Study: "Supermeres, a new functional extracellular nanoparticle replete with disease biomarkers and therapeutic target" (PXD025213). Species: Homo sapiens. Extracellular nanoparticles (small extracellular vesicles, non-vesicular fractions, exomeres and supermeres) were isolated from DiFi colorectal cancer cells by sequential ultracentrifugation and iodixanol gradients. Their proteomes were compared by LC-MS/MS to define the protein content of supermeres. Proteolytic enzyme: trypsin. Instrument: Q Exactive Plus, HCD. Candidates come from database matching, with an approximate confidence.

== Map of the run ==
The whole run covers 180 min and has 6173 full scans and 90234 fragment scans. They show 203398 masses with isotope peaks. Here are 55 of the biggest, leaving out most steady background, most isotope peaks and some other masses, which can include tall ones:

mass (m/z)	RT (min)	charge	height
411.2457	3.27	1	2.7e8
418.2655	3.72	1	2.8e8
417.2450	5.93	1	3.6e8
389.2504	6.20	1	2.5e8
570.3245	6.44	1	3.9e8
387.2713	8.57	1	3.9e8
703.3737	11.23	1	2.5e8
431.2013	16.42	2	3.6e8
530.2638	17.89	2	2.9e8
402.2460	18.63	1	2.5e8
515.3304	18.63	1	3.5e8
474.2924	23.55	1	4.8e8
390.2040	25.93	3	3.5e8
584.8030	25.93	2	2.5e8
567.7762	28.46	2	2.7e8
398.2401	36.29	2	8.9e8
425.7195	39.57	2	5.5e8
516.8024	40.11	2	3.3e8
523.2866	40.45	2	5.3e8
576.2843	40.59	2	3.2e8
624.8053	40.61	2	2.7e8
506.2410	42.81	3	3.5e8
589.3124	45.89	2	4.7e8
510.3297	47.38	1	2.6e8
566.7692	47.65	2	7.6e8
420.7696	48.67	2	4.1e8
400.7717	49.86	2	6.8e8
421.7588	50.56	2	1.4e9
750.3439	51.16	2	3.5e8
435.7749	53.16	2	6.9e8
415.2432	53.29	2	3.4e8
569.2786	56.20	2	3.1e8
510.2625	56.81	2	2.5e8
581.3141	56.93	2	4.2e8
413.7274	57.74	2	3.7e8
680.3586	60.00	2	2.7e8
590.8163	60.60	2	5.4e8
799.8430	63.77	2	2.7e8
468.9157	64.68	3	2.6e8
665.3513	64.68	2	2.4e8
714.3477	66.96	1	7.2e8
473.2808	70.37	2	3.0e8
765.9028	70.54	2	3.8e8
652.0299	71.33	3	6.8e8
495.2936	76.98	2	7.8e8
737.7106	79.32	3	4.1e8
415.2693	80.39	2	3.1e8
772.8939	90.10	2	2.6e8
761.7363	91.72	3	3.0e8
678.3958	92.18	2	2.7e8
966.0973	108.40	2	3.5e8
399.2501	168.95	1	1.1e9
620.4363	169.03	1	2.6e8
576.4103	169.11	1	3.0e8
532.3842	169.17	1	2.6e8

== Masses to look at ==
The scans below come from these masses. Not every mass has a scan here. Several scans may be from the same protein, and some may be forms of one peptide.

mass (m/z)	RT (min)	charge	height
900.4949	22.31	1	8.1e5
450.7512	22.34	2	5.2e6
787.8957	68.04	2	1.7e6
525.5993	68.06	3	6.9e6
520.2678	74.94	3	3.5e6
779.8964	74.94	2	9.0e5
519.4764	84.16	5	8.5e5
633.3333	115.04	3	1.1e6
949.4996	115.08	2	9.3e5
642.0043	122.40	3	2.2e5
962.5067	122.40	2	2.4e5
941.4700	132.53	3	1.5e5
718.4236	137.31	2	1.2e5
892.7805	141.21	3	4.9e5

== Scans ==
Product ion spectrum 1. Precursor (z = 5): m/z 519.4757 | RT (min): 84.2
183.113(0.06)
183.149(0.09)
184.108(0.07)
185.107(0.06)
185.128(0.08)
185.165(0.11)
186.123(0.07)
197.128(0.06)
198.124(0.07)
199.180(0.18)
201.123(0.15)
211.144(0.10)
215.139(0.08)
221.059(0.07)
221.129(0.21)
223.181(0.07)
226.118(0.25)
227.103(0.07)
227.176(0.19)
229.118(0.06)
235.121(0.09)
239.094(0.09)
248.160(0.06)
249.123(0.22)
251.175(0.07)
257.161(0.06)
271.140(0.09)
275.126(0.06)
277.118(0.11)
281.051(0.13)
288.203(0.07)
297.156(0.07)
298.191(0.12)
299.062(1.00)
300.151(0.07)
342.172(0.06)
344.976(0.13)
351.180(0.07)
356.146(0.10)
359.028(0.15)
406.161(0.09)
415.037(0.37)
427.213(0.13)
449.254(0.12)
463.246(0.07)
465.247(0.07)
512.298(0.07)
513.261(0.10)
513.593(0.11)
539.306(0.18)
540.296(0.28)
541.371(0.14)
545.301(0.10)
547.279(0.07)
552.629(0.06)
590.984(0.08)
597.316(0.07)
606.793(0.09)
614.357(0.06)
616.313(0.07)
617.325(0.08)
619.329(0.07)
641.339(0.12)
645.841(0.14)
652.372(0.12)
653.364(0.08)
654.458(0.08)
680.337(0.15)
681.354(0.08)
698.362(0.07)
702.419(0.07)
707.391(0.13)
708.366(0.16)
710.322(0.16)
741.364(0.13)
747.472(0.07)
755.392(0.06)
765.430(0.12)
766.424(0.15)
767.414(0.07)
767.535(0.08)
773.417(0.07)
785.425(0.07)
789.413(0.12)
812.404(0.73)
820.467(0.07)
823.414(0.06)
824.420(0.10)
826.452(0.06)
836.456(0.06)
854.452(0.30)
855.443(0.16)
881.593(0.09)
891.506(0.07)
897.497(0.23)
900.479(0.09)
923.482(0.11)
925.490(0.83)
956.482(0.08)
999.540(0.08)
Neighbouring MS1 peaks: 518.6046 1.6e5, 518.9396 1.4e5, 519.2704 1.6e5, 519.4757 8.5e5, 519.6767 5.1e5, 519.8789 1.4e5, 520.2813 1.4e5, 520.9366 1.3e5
Call: SPHPYQLPQALAPH[+57.0215]VDFVGGLHR (toss-up)
Source protein: Tripeptidyl-peptidase 1 (TPP1, O14773), if the peptide is right
Fragment annotation: y(5) at 539.306, b(6) at 710.322, y(11)++ at 645.841, y(8) at 900.479, y(16)+++ at 590.984, y(9) at 999.540, y(12)++ at 681.354, y(14)++ at 773.417, y(10)++ at 597.316, b(7) at 823.414

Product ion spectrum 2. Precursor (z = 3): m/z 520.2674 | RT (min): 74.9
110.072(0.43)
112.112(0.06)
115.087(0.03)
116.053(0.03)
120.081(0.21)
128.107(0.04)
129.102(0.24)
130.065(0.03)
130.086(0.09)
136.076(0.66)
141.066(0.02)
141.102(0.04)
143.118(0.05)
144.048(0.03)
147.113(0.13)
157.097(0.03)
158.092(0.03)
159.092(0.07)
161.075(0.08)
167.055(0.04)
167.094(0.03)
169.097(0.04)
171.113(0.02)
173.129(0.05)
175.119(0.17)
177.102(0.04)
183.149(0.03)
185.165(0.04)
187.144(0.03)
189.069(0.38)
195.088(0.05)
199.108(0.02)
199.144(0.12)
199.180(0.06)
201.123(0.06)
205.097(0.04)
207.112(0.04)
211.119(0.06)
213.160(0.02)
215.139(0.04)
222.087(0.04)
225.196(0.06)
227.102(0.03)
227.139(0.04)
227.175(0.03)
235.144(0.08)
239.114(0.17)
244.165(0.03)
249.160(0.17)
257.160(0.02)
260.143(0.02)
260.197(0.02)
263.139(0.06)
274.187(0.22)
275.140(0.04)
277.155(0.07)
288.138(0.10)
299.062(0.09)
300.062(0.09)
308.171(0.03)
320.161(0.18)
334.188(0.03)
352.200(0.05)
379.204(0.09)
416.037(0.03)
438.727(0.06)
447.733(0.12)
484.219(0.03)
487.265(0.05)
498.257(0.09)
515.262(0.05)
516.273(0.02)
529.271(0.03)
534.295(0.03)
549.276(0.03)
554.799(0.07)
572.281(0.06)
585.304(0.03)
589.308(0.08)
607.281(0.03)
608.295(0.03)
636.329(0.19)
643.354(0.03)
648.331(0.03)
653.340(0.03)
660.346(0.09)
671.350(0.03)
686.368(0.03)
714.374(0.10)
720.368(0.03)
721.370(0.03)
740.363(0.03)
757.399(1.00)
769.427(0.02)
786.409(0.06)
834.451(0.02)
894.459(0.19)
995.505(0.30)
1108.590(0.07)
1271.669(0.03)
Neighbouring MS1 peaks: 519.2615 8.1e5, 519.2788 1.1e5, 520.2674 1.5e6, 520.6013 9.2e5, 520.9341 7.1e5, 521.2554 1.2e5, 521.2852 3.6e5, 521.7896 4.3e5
Call: MGVYITHPAWEVR (near certain)
Source protein: Protocadherin Fat 1 (FAT1, Q14517)
Fragment annotation: y(6) at 757.399, immonium Y at 136.076, immonium H at 110.072, b(2) at 189.069, y(8) at 995.505, internal GV-CO at 129.102, y(2) at 274.187, y(10)++ at 636.329, y(7) at 894.459, internal GVY at 320.161, y(1) at 175.119, internal YI-CO at 249.160, internal TH at 239.114, y(7)++ at 447.733, y(12)++ at 714.374, b(3) at 288.138, y(5) at 660.346, y(6)++ at 379.204, y(8)++ at 498.257, y(4) at 589.308, a(2) at 161.075, internal VY-CO at 235.144, internal YI at 277.155, y(9)++ at 554.799, y(9) at 1108.590, immonium W at 159.092, internal VY at 263.139, y(7)-H2O++ at 438.727, internal TH-CO at 211.119, y(4)-NH3 at 572.281, internal YITH at 515.262, internal ITH at 352.200, internal IT at 215.139, internal PA at 169.097, internal PA-CO at 141.102, internal ITH-H2O at 334.188, internal GV at 157.097, internal PAWE at 484.219, y(1)-NH3 at 158.092, internal IT-CO at 187.144, a(3) at 260.143, y(2)-NH3 at 257.160

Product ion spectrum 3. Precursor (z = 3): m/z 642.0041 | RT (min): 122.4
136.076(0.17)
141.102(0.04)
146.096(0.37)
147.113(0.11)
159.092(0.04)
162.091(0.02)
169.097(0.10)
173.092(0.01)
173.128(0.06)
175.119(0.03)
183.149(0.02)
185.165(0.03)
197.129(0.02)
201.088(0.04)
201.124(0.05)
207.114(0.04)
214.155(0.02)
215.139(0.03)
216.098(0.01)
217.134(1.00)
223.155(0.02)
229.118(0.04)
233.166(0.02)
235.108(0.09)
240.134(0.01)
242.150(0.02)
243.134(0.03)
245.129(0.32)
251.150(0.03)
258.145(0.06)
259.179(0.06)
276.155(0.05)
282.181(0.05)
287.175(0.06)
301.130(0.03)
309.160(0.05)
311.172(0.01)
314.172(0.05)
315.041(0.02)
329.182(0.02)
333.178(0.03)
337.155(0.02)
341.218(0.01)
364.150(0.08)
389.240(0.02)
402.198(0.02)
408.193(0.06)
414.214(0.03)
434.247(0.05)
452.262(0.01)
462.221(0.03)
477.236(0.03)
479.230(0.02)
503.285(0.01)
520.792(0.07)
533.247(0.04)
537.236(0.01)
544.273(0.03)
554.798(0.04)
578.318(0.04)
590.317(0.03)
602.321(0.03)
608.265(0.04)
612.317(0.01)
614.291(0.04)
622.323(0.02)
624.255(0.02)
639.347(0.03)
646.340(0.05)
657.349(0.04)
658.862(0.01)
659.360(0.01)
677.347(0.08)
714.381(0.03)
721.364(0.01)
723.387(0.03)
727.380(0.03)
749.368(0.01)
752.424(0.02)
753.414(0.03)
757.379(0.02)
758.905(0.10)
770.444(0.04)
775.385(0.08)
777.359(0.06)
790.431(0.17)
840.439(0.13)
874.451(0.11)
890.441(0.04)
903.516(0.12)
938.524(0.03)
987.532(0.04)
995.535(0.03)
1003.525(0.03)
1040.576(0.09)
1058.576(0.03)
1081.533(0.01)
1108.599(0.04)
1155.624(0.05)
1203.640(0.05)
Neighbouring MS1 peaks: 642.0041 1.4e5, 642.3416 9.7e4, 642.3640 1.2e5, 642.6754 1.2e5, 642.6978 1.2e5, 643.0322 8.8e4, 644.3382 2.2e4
Call: [+26.0157]-AFYAELYHIISSNLEK (very likely)
Source protein: Proteasome activator complex subunit 2 (PSME2, Q9UL46)
Fragment annotation: a(2) at 217.134, b(2) at 245.129, y(7) at 790.431, immonium Y at 136.076, y(14)++ at 840.439, y(8) at 903.516, y(1) at 147.113, y(13)++ at 758.905, y(9) at 1040.576, internal YA at 235.108, internal YAE at 364.150, y(6) at 677.347, y(9)++ at 520.792, internal IS-CO at 173.128, b(3) at 408.193, y(2)-H2O at 258.145, y(10) at 1203.640, internal IS at 201.124, y(2) at 276.155, internal AEL at 314.172, internal YA-CO at 207.114, internal AE at 201.088, internal YH at 301.130, internal EL at 243.134, internal YAEL at 477.236, y(10)++ at 602.321, y(5) at 590.317, internal LYH at 414.214, y(12)++ at 723.387, internal HI at 251.150, y(12)-H2O++ at 714.381, internal EL-CO at 215.139, b(4) at 479.230, y(3) at 389.240, internal ISSN at 402.198, internal HI-CO at 223.155, y(11)++ 13C at 659.360, y(8)++ at 452.262, y(11)++ at 658.862, y(4) at 503.285, internal AE-CO at 173.092

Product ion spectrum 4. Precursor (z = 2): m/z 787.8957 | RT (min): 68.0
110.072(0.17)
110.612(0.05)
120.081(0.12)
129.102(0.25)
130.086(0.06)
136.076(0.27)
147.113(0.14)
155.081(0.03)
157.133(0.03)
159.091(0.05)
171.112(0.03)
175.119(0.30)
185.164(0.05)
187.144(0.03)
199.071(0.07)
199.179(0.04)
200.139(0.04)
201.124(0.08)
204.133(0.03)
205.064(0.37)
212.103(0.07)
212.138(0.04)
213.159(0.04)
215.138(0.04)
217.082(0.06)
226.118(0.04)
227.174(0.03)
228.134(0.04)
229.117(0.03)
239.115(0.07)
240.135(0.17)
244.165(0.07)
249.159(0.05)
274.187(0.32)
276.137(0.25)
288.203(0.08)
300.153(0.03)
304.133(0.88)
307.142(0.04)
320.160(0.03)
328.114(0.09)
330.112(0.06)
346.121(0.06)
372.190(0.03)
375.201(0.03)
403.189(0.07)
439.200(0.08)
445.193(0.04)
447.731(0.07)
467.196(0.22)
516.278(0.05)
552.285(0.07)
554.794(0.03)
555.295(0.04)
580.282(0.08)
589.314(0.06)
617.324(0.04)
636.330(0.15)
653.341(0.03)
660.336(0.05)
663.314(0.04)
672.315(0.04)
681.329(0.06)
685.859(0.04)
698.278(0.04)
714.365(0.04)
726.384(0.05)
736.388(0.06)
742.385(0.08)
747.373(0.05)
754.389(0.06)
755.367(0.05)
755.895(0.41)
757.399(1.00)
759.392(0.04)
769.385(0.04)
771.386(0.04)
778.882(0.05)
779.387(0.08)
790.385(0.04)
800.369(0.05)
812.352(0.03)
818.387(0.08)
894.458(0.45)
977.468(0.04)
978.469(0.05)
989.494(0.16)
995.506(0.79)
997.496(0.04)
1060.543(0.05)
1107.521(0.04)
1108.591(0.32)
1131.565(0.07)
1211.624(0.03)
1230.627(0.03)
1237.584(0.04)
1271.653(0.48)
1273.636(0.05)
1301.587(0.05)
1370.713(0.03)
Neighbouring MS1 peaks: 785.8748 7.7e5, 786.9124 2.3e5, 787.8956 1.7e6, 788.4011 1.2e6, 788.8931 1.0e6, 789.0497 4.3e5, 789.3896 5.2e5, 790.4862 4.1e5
Compared with scan 2, this peptide measures about 16.00 Da heavier. Shared peaks include that scan's y(4), y(6), y(7), y(7)++, y(8), y(9), y(9)++ and y(10)++. Shifted by that mass: scan 2's b(2) to 205.064, b(3) to 304.133.
Call: M[+15.9949]GVYITHPAWEVR (near certain)
Source protein: Protocadherin Fat 1 (FAT1, Q14517)
Fragment annotation: y(6) at 757.399, b(3) at 304.133, y(8) at 995.506, y(10) at 1271.653, y(7) at 894.458, precursor-CH4SO++ at 755.895, b(2) at 205.064, y(9) at 1108.591, y(2) at 274.187, y(1) at 175.119, immonium Y at 136.076, a(3) at 276.137, b(4) at 467.196, b(3)-CH4SO at 240.135, immonium H at 110.072, y(10)++ at 636.330, internal EV-CO at 201.124, b(7) at 818.387, b(5) at 580.282, a(4) at 439.200, precursor-NH3++ at 779.387, a(5) at 552.285, internal TH at 239.115, y(7)++ at 447.731, b(6) at 681.329, y(4) at 589.314, b(7)-CH4SO at 754.389, b(7)-H2O at 800.369, immonium W at 159.091, precursor-H2O++ at 778.882, b(5)-CH4SO at 516.278, b(11) at 1301.587, internal IT at 215.138, y(11)++ at 685.859, b(6)-H2O at 663.314, y(9)++ 13C at 555.295, y(9)++ at 554.794, internal EV at 229.117, internal GVY at 320.160, internal IT-CO at 187.144, y(11) at 1370.713

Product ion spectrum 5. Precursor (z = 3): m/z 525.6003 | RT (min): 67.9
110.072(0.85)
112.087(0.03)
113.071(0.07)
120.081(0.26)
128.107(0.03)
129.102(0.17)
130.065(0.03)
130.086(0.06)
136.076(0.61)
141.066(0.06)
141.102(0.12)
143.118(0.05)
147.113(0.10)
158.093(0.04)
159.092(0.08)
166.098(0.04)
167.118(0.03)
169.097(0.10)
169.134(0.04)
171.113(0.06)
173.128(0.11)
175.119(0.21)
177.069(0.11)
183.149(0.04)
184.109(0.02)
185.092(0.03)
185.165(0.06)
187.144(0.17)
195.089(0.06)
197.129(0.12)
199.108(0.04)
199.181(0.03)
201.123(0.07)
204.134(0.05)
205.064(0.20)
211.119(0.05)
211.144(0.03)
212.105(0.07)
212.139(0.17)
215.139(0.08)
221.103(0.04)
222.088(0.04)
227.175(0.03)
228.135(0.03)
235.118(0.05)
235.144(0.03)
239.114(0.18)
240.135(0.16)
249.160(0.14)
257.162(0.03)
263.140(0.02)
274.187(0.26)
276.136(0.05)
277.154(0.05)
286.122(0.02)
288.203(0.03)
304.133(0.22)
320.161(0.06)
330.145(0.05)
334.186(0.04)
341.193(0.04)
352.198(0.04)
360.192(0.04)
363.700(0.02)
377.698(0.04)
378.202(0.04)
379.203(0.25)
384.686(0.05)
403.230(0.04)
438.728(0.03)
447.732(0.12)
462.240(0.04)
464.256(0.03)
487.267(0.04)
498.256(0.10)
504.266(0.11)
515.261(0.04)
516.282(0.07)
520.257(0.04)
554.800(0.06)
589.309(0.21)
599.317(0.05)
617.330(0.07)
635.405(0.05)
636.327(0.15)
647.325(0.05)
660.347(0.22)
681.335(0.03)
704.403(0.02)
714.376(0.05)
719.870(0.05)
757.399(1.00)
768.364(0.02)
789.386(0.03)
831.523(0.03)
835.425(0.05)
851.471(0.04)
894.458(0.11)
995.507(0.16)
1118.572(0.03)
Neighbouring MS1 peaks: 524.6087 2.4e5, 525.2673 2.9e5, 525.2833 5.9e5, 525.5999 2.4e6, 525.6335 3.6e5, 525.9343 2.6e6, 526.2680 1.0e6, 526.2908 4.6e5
Same neutral mass as scan 4, in a different charge state and at about the same time. Shared peaks include that scan's y(2), y(4), y(6), y(7), y(7)++, y(8), y(9)++ and y(10)++.
Call: M[+15.9949]GVYITHPAWEVR (near certain)
Source protein: Protocadherin Fat 1 (FAT1, Q14517)
Fragment annotation: y(6) at 757.399, immonium H at 110.072, immonium Y at 136.076, y(2) at 274.187, y(6)++ at 379.203, y(5) at 660.347, b(3) at 304.133, y(4) at 589.309, y(1) at 175.119, b(2) at 205.064, internal TH at 239.114, internal IT-CO at 187.144, b(3)-CH4SO at 240.135, y(8) at 995.507, y(10)++ at 636.327, internal YI-CO at 249.160, y(7)++ at 447.732, internal PA-CO at 141.102, internal IT-H2O at 197.129, y(7) at 894.458, a(2) at 177.069, precursor-CH4SO+++ at 504.266, y(8)++ at 498.256, internal PA at 169.097, internal IT at 215.139, immonium W at 159.092, b(5)-CH4SO at 516.282, b(6)-CH4SO at 617.330, y(9)++ at 554.800, b(2)-CH4SO at 141.066, internal GVY at 320.161, a(3) at 276.136, y(12)++ at 714.376, internal YI at 277.154, internal HP at 235.118, internal TH-CO at 211.119, y(3) at 403.230, internal YITH at 515.261, internal YIT at 378.202, y(1)-NH3 at 158.093, internal TH-H2O at 221.103, internal ITH-H2O at 334.186, internal ITH at 352.198, internal YIT-H2O at 360.192, y(7)-H2O++ at 438.728, internal VY-CO at 235.144, b(6) at 681.335, y(2)-NH3 at 257.162, immonium R-NH3 at 112.087, internal VY at 263.140, b(3)-H2O at 286.122

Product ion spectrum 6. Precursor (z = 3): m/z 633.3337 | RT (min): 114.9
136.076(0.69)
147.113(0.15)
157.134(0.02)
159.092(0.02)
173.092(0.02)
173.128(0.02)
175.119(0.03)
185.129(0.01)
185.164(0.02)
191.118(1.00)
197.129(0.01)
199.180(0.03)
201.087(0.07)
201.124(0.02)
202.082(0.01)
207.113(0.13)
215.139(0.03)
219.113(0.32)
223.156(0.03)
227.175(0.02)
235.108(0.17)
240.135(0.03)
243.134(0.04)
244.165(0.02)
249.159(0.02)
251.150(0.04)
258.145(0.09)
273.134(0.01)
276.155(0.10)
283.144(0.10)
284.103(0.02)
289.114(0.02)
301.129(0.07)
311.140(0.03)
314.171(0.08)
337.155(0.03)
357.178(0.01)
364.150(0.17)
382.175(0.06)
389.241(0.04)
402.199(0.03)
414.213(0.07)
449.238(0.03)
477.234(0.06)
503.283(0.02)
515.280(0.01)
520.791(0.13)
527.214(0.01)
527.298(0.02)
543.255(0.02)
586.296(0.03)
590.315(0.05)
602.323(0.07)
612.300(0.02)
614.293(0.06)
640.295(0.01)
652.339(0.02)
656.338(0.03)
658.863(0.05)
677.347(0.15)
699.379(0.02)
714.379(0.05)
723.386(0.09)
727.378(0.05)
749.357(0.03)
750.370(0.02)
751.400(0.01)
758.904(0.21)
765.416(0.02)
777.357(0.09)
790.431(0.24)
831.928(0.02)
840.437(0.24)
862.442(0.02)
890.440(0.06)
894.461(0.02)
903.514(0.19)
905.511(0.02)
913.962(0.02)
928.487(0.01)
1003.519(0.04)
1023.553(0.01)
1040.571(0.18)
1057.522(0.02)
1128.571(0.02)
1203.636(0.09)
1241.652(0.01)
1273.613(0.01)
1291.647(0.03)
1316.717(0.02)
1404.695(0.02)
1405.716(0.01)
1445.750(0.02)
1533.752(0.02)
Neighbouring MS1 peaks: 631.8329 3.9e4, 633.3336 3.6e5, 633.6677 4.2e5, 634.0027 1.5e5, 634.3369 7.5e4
Relative to scan 3, this peptide measures about 26.01 Da lighter. Recurring here: scan 3's y(9), y(9)++, y(10), y(10)++, y(11)++, y(12)++, y(13)++ and y(14)++. Shifted by that mass: that scan's b(2) to 219.113, b(3) to 382.175.
Call: AFYAELYHIISSNLEK (near certain)
Source protein: Proteasome activator complex subunit 2 (PSME2, Q9UL46)
Fragment annotation: a(2) at 191.118, immonium Y at 136.076, b(2) at 219.113, y(7) at 790.431, y(14)++ at 840.437, y(13)++ at 758.904, y(8) at 903.514, y(9) at 1040.571, internal YAE at 364.150, internal YA at 235.108, y(1) at 147.113, y(6) at 677.347, y(9)++ at 520.791, internal YA-CO at 207.113, internal FY-CO at 283.144, y(2) at 276.155, y(12)++ at 723.386, y(10) at 1203.636, y(2)-H2O at 258.145, internal AEL at 314.171, internal AE at 201.087, internal LYH at 414.213, internal YH at 301.129, y(10)++ at 602.323, b(3) at 382.175, internal YAEL at 477.234, y(11)++ at 658.863, y(5) at 590.315, y(12)-H2O++ at 714.379, y(3) at 389.241, internal EL at 243.134, internal HI at 251.150, internal FY at 311.140, internal HI-CO at 223.156, internal EL-CO at 215.139, internal II-CO at 199.180, internal ISSN at 402.199, internal IS at 201.124, y(4) at 503.283, internal IS-CO at 173.128, internal ELYH at 543.255, internal II at 227.175, y(11) at 1316.717, internal SSN at 289.114, internal AE-CO at 173.092, internal LYHI at 527.298, y(14)-NH3++ at 831.928, y(15)++ at 913.962, y(9)-NH3 at 1023.553, internal YH-CO at 273.134, internal SN at 202.082, internal NLE at 357.178

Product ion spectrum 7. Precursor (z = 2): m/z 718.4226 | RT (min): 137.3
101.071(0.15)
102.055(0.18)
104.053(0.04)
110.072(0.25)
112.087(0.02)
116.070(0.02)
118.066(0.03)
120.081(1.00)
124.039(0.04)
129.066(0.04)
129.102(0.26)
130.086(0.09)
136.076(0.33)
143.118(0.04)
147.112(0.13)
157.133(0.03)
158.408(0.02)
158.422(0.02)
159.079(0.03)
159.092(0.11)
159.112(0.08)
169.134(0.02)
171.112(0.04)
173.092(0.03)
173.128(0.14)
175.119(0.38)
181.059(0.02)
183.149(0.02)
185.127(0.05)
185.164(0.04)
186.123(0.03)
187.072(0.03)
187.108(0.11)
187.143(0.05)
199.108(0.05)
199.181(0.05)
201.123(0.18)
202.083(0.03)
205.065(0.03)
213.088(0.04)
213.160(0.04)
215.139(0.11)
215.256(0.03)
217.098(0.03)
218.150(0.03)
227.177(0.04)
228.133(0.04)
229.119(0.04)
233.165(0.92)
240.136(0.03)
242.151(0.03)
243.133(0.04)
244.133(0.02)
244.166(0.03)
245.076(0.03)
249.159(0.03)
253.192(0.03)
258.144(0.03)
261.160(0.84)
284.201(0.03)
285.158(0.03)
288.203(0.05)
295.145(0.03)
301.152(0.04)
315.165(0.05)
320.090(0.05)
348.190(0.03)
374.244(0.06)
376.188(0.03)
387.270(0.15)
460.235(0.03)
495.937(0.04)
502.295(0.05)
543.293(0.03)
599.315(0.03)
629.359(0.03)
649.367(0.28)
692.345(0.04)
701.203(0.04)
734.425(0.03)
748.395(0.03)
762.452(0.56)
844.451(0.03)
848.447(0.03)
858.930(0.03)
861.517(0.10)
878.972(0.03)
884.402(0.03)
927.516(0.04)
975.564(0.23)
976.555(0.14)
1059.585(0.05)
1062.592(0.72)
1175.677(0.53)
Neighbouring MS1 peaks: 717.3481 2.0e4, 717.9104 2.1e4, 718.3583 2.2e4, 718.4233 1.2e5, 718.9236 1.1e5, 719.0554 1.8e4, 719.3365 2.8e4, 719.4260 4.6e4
Call: FLLSNVLFDVLR (near certain)
Source protein: E3 ubiquitin-protein ligase RNF123 (RNF123, Q5XPI4)
Fragment annotation: immonium F at 120.081, a(2) at 233.165, b(2) at 261.160, y(9) at 1062.592, y(6) at 762.452, y(10) at 1175.677, y(1) at 175.119, y(5) at 649.367, y(8) at 975.564, internal LS at 201.123, y(3) at 387.270, internal LS-CO at 173.128, y(7) at 861.517, b(3) at 374.244, internal LL-CO at 199.181, y(4) at 502.295, y(2) at 288.203, internal LSN at 315.165, internal VL-CO at 185.164, internal LL at 227.177, internal VL at 213.160, internal SNV at 301.152, internal LFD at 376.188, internal SN at 202.083, immonium R-NH3 at 112.087

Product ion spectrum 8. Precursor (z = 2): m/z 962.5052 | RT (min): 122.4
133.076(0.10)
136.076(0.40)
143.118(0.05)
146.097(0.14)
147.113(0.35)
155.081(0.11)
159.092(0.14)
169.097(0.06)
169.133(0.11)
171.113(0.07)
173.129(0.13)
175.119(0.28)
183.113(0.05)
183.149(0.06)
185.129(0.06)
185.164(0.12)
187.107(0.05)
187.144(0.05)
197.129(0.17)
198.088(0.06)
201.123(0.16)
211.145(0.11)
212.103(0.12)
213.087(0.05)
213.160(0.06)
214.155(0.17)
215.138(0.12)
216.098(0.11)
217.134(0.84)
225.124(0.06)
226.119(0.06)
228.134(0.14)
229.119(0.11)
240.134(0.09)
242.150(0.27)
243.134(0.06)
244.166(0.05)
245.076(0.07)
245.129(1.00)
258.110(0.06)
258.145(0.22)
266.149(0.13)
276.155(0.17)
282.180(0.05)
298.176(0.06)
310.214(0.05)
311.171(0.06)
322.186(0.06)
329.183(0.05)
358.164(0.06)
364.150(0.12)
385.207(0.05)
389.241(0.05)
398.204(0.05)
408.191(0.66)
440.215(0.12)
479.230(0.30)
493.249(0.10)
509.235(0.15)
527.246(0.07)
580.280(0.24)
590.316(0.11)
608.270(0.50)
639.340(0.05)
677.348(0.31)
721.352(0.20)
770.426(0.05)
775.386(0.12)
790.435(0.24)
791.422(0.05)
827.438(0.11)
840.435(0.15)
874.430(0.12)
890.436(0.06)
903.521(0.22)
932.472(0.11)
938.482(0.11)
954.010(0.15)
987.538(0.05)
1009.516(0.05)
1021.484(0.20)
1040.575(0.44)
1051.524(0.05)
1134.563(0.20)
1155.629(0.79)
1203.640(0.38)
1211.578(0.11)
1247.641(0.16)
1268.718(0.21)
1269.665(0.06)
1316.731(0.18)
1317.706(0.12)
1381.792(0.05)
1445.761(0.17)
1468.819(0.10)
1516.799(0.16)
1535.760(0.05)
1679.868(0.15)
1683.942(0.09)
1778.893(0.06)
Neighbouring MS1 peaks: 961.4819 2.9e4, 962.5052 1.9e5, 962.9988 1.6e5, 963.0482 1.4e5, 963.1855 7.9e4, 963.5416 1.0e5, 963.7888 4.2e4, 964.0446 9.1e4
Same neutral mass as scan 3, in a different charge state and at about the same time. Recurring here: scan 3's y(3), y(5), y(6), y(7), y(8), y(9), y(10) and y(14)++.
Call: [+26.0157]-AFYAELYHIISSNLEK (very likely)
Source protein: Proteasome activator complex subunit 2 (PSME2, Q9UL46)
Fragment annotation: b(2) at 245.129, a(2) at 217.134, b(3) at 408.191, b(5) at 608.270, y(9) at 1040.575, immonium Y at 136.076, y(10) at 1203.640, y(1) at 147.113, y(6) at 677.348, b(4) at 479.230, a(5) at 580.280, y(7) at 790.435, y(2)-H2O at 258.145, y(8) at 903.521, b(9) at 1134.563, b(6) at 721.352, b(8) at 1021.484, y(11) at 1316.731, y(2) at 276.155, y(12) at 1445.761, internal IS at 201.123, y(13) at 1516.799, b(10) at 1247.641, y(14) at 1679.868, y(14)++ at 840.435, internal NL at 228.134, internal IS-CO at 173.129, internal EL-CO at 215.138, internal YAE at 364.150, y(5) at 590.316, internal EL at 243.134, internal EL-H2O at 225.124, b(13) at 1535.760, y(3) at 389.241, internal IS-H2O at 183.113

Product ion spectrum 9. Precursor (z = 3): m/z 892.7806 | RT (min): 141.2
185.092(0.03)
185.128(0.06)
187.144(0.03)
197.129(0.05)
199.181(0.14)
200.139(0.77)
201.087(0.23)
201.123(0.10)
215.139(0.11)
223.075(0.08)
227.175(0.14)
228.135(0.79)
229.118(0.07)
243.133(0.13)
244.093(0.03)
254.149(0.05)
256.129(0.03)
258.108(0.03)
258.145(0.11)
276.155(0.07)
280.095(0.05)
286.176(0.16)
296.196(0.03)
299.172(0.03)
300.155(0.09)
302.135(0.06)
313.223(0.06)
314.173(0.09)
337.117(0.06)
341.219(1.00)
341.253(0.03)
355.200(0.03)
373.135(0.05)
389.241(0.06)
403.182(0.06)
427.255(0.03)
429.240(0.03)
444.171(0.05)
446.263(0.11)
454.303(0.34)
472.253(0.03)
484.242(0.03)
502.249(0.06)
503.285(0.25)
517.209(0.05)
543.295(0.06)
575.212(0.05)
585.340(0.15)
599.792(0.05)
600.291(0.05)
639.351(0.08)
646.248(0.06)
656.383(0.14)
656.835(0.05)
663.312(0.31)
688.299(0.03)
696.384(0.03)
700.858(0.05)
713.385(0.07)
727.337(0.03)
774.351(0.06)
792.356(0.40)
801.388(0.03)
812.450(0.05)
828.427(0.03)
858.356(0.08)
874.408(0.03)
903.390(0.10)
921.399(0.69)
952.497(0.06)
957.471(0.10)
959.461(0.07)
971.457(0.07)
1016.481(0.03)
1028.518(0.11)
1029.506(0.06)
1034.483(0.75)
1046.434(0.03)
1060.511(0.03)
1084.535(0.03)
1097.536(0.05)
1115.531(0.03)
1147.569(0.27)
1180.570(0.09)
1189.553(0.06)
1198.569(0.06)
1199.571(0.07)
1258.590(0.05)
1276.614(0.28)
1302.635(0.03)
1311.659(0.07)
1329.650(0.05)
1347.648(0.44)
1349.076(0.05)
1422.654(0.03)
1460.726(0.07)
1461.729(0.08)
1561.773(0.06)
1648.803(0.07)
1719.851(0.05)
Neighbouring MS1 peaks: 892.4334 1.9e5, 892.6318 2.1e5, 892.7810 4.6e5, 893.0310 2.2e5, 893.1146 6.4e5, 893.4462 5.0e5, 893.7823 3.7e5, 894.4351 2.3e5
Call: NILIMAGDEASTIAEIIEEC[+57.0215]GGLEK (near certain)
Source protein: Importin subunit alpha-4 (KPNA3, O00505)
Fragment annotation: b(3) at 341.219, b(2) at 228.135, a(2) at 200.139, y(9) at 1034.483, y(8) at 921.399, y(12) at 1347.648, y(7) at 792.356, b(4) at 454.303, y(6) at 663.312, y(11) at 1276.614, y(10) at 1147.569, y(5) at 503.285, internal EA at 201.087, internal TIA at 286.176, b(5) at 585.340, b(6) at 656.383, internal IL-CO at 199.181, internal IL at 227.175, internal EI at 243.133, b(10) at 1028.518, y(2)-H2O at 258.145, y(4) at 446.263, internal TI at 215.139, y(8)-H2O at 903.390, b(9) at 957.471, internal GLE at 300.155, internal IAE at 314.173, y(13) 13C at 1461.729, b(6)-NH3 at 639.351, y(15) at 1648.803, y(13) at 1460.726, b(12)-NH3 at 1199.571, y(2) at 276.155, b(13)-H2O at 1311.659, y(3) at 389.241, b(12)-H2O at 1198.569, y(7)-H2O at 774.351, a(3) at 313.223, y(14) at 1561.773, internal IA at 185.128, internal TI-H2O at 197.129, b(11)-H2O at 1097.536, y(11)-H2O at 1258.590, internal AGDE at 373.135, y(16) at 1719.851, y(4)-NH3 at 429.240, internal TI-CO at 187.144, b(7)-NH3 at 696.384, internal IAEI at 427.255, internal AGD at 244.093, b(8) at 828.427, y(9)-H2O at 1016.481, b(11) at 1115.531

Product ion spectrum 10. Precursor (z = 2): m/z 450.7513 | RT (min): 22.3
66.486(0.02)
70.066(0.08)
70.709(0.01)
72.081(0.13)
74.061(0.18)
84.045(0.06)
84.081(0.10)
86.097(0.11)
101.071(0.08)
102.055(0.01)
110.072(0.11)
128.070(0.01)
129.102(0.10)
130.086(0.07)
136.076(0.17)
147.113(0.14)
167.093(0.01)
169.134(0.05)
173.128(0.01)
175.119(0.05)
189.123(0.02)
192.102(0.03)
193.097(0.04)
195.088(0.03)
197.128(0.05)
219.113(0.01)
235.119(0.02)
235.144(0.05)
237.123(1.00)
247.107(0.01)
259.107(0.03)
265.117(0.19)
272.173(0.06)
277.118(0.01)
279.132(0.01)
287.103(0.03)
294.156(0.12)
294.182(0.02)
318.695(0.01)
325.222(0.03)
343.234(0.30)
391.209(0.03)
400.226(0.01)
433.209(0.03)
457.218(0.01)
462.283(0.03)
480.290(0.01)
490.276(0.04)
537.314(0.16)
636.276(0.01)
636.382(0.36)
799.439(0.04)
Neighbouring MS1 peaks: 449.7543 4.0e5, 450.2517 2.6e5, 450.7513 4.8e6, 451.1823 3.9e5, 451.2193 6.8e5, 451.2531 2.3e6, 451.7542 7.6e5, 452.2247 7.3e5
Call: TYVGHPVK (near certain)
Source protein: Protocadherin Fat 1 (FAT1, Q14517)
Fragment annotation: a(2) at 237.123, y(6) at 636.382, y(3) at 343.234, b(2) at 265.117, a(1) at 74.061, immonium Y at 136.076, y(5) at 537.314, y(1) at 147.113, immonium V at 72.081, internal VGH at 294.156, immonium H at 110.072, y(1)-H2O at 129.102, immonium K-NH3 at 84.081, immonium P at 70.066, y(1)-NH3 at 130.086, internal PV at 197.128, internal PV-CO at 169.134, y(7) at 799.439, internal VGHP at 391.209, y(4)-H2O at 462.283, internal GH at 195.088, y(3)-H2O at 325.222, internal HP at 235.119, internal GH-CO at 167.093, y(6)++ at 318.695, y(4) at 480.290, y(7)++ at 400.226, b(2)-H2O at 247.107, internal YVGH at 457.218

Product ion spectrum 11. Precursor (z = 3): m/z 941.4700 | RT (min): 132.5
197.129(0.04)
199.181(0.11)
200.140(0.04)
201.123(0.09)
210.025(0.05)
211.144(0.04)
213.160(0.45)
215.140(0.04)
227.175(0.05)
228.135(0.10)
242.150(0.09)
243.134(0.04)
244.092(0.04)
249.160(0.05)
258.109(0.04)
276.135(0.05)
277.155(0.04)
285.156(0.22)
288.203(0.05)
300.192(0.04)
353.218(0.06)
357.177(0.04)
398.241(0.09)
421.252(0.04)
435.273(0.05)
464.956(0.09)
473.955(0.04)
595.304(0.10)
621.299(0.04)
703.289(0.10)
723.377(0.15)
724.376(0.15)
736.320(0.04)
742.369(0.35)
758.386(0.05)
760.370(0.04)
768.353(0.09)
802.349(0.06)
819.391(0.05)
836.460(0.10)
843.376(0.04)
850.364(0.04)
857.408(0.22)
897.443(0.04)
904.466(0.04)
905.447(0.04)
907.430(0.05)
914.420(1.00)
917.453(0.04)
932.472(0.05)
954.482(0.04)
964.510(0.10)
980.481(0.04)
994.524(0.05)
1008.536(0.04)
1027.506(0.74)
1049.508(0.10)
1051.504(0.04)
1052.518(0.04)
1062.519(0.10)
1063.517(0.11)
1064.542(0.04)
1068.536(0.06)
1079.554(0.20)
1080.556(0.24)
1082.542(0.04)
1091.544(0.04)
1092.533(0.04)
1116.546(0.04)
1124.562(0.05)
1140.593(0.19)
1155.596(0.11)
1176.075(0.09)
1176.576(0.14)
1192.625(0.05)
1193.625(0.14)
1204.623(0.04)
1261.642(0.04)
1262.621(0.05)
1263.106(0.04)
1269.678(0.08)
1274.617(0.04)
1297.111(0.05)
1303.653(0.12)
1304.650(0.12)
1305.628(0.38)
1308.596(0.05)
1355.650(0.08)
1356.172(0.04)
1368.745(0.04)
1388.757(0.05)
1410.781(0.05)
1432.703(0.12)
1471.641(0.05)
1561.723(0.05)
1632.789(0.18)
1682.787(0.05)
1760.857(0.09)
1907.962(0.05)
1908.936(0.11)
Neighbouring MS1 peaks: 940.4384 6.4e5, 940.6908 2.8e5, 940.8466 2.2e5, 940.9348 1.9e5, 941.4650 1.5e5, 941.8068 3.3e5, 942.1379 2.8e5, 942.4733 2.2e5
Call: IVSGDSENLFKAEEYILGDFC[+57.0215]FLR (near certain)
Source protein: Protocadherin Fat 1 (FAT1, Q14517)
Fragment annotation: y(7) at 914.420, y(8) at 1027.506, b(2) at 213.160, y(22)++ at 1305.628, y(5) at 742.369, y(6) at 857.408, y(9) at 1140.593, y(13) at 1632.789, y(19)++ 13C at 1176.576, y(10) 13C at 1304.650, y(11) at 1432.703, y(10) at 1303.653, b(17) at 1908.936, b(10) 13C at 1063.517, internal IL-CO at 199.181, internal NL at 228.135, b(10) at 1062.519, y(4) at 595.304, y(14) at 1760.857, y(19)++ at 1176.075, b(8) at 802.349, internal IL at 227.175, internal YI-CO at 249.160, y(2) at 288.203, y(3) at 435.273, y(15) at 1907.962, y(12) at 1561.723, y(22)-NH3++ at 1297.111, b(15) at 1682.787, internal YI at 277.155, b(14)++ at 760.370, b(9)-H2O at 897.443, b(3) at 300.192, b(12) at 1261.642, y(15)++ at 954.482, internal EN at 244.092, internal ENL at 357.177, internal KA at 200.140

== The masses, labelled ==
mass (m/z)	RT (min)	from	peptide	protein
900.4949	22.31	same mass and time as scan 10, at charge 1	TYVGHPVK	FAT1
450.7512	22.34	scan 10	TYVGHPVK	FAT1
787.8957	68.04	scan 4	M[+15.9949]GVYITHPAWEVR	FAT1
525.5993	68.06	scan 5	M[+15.9949]GVYITHPAWEVR	FAT1
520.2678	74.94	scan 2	MGVYITHPAWEVR	FAT1
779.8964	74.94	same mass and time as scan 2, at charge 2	MGVYITHPAWEVR	FAT1
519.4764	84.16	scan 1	SPHPYQLPQALAPH[+57.0215]VDFVGGLHR (only a guess)	TPP1, if the peptide is right
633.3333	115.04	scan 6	AFYAELYHIISSNLEK	PSME2
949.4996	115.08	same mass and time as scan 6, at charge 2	AFYAELYHIISSNLEK	PSME2
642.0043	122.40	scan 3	[+26.0157]-AFYAELYHIISSNLEK	PSME2
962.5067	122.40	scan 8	[+26.0157]-AFYAELYHIISSNLEK	PSME2
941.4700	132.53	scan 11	IVSGDSENLFKAEEYILGDFC[+57.0215]FLR	FAT1
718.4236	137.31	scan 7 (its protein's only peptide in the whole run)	FLLSNVLFDVLR	RNF123 (rests on one peptide)
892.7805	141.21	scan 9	NILIMAGDEASTIAEIIEEC[+57.0215]GGLEK	KPNA3

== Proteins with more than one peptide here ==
- Scans 2, 4, 5, 10 and 11: 3 peptides of Protocadherin Fat 1 (FAT1, Q14517). These scans cover residues 51-71 and 74-97 of its 4588 residues.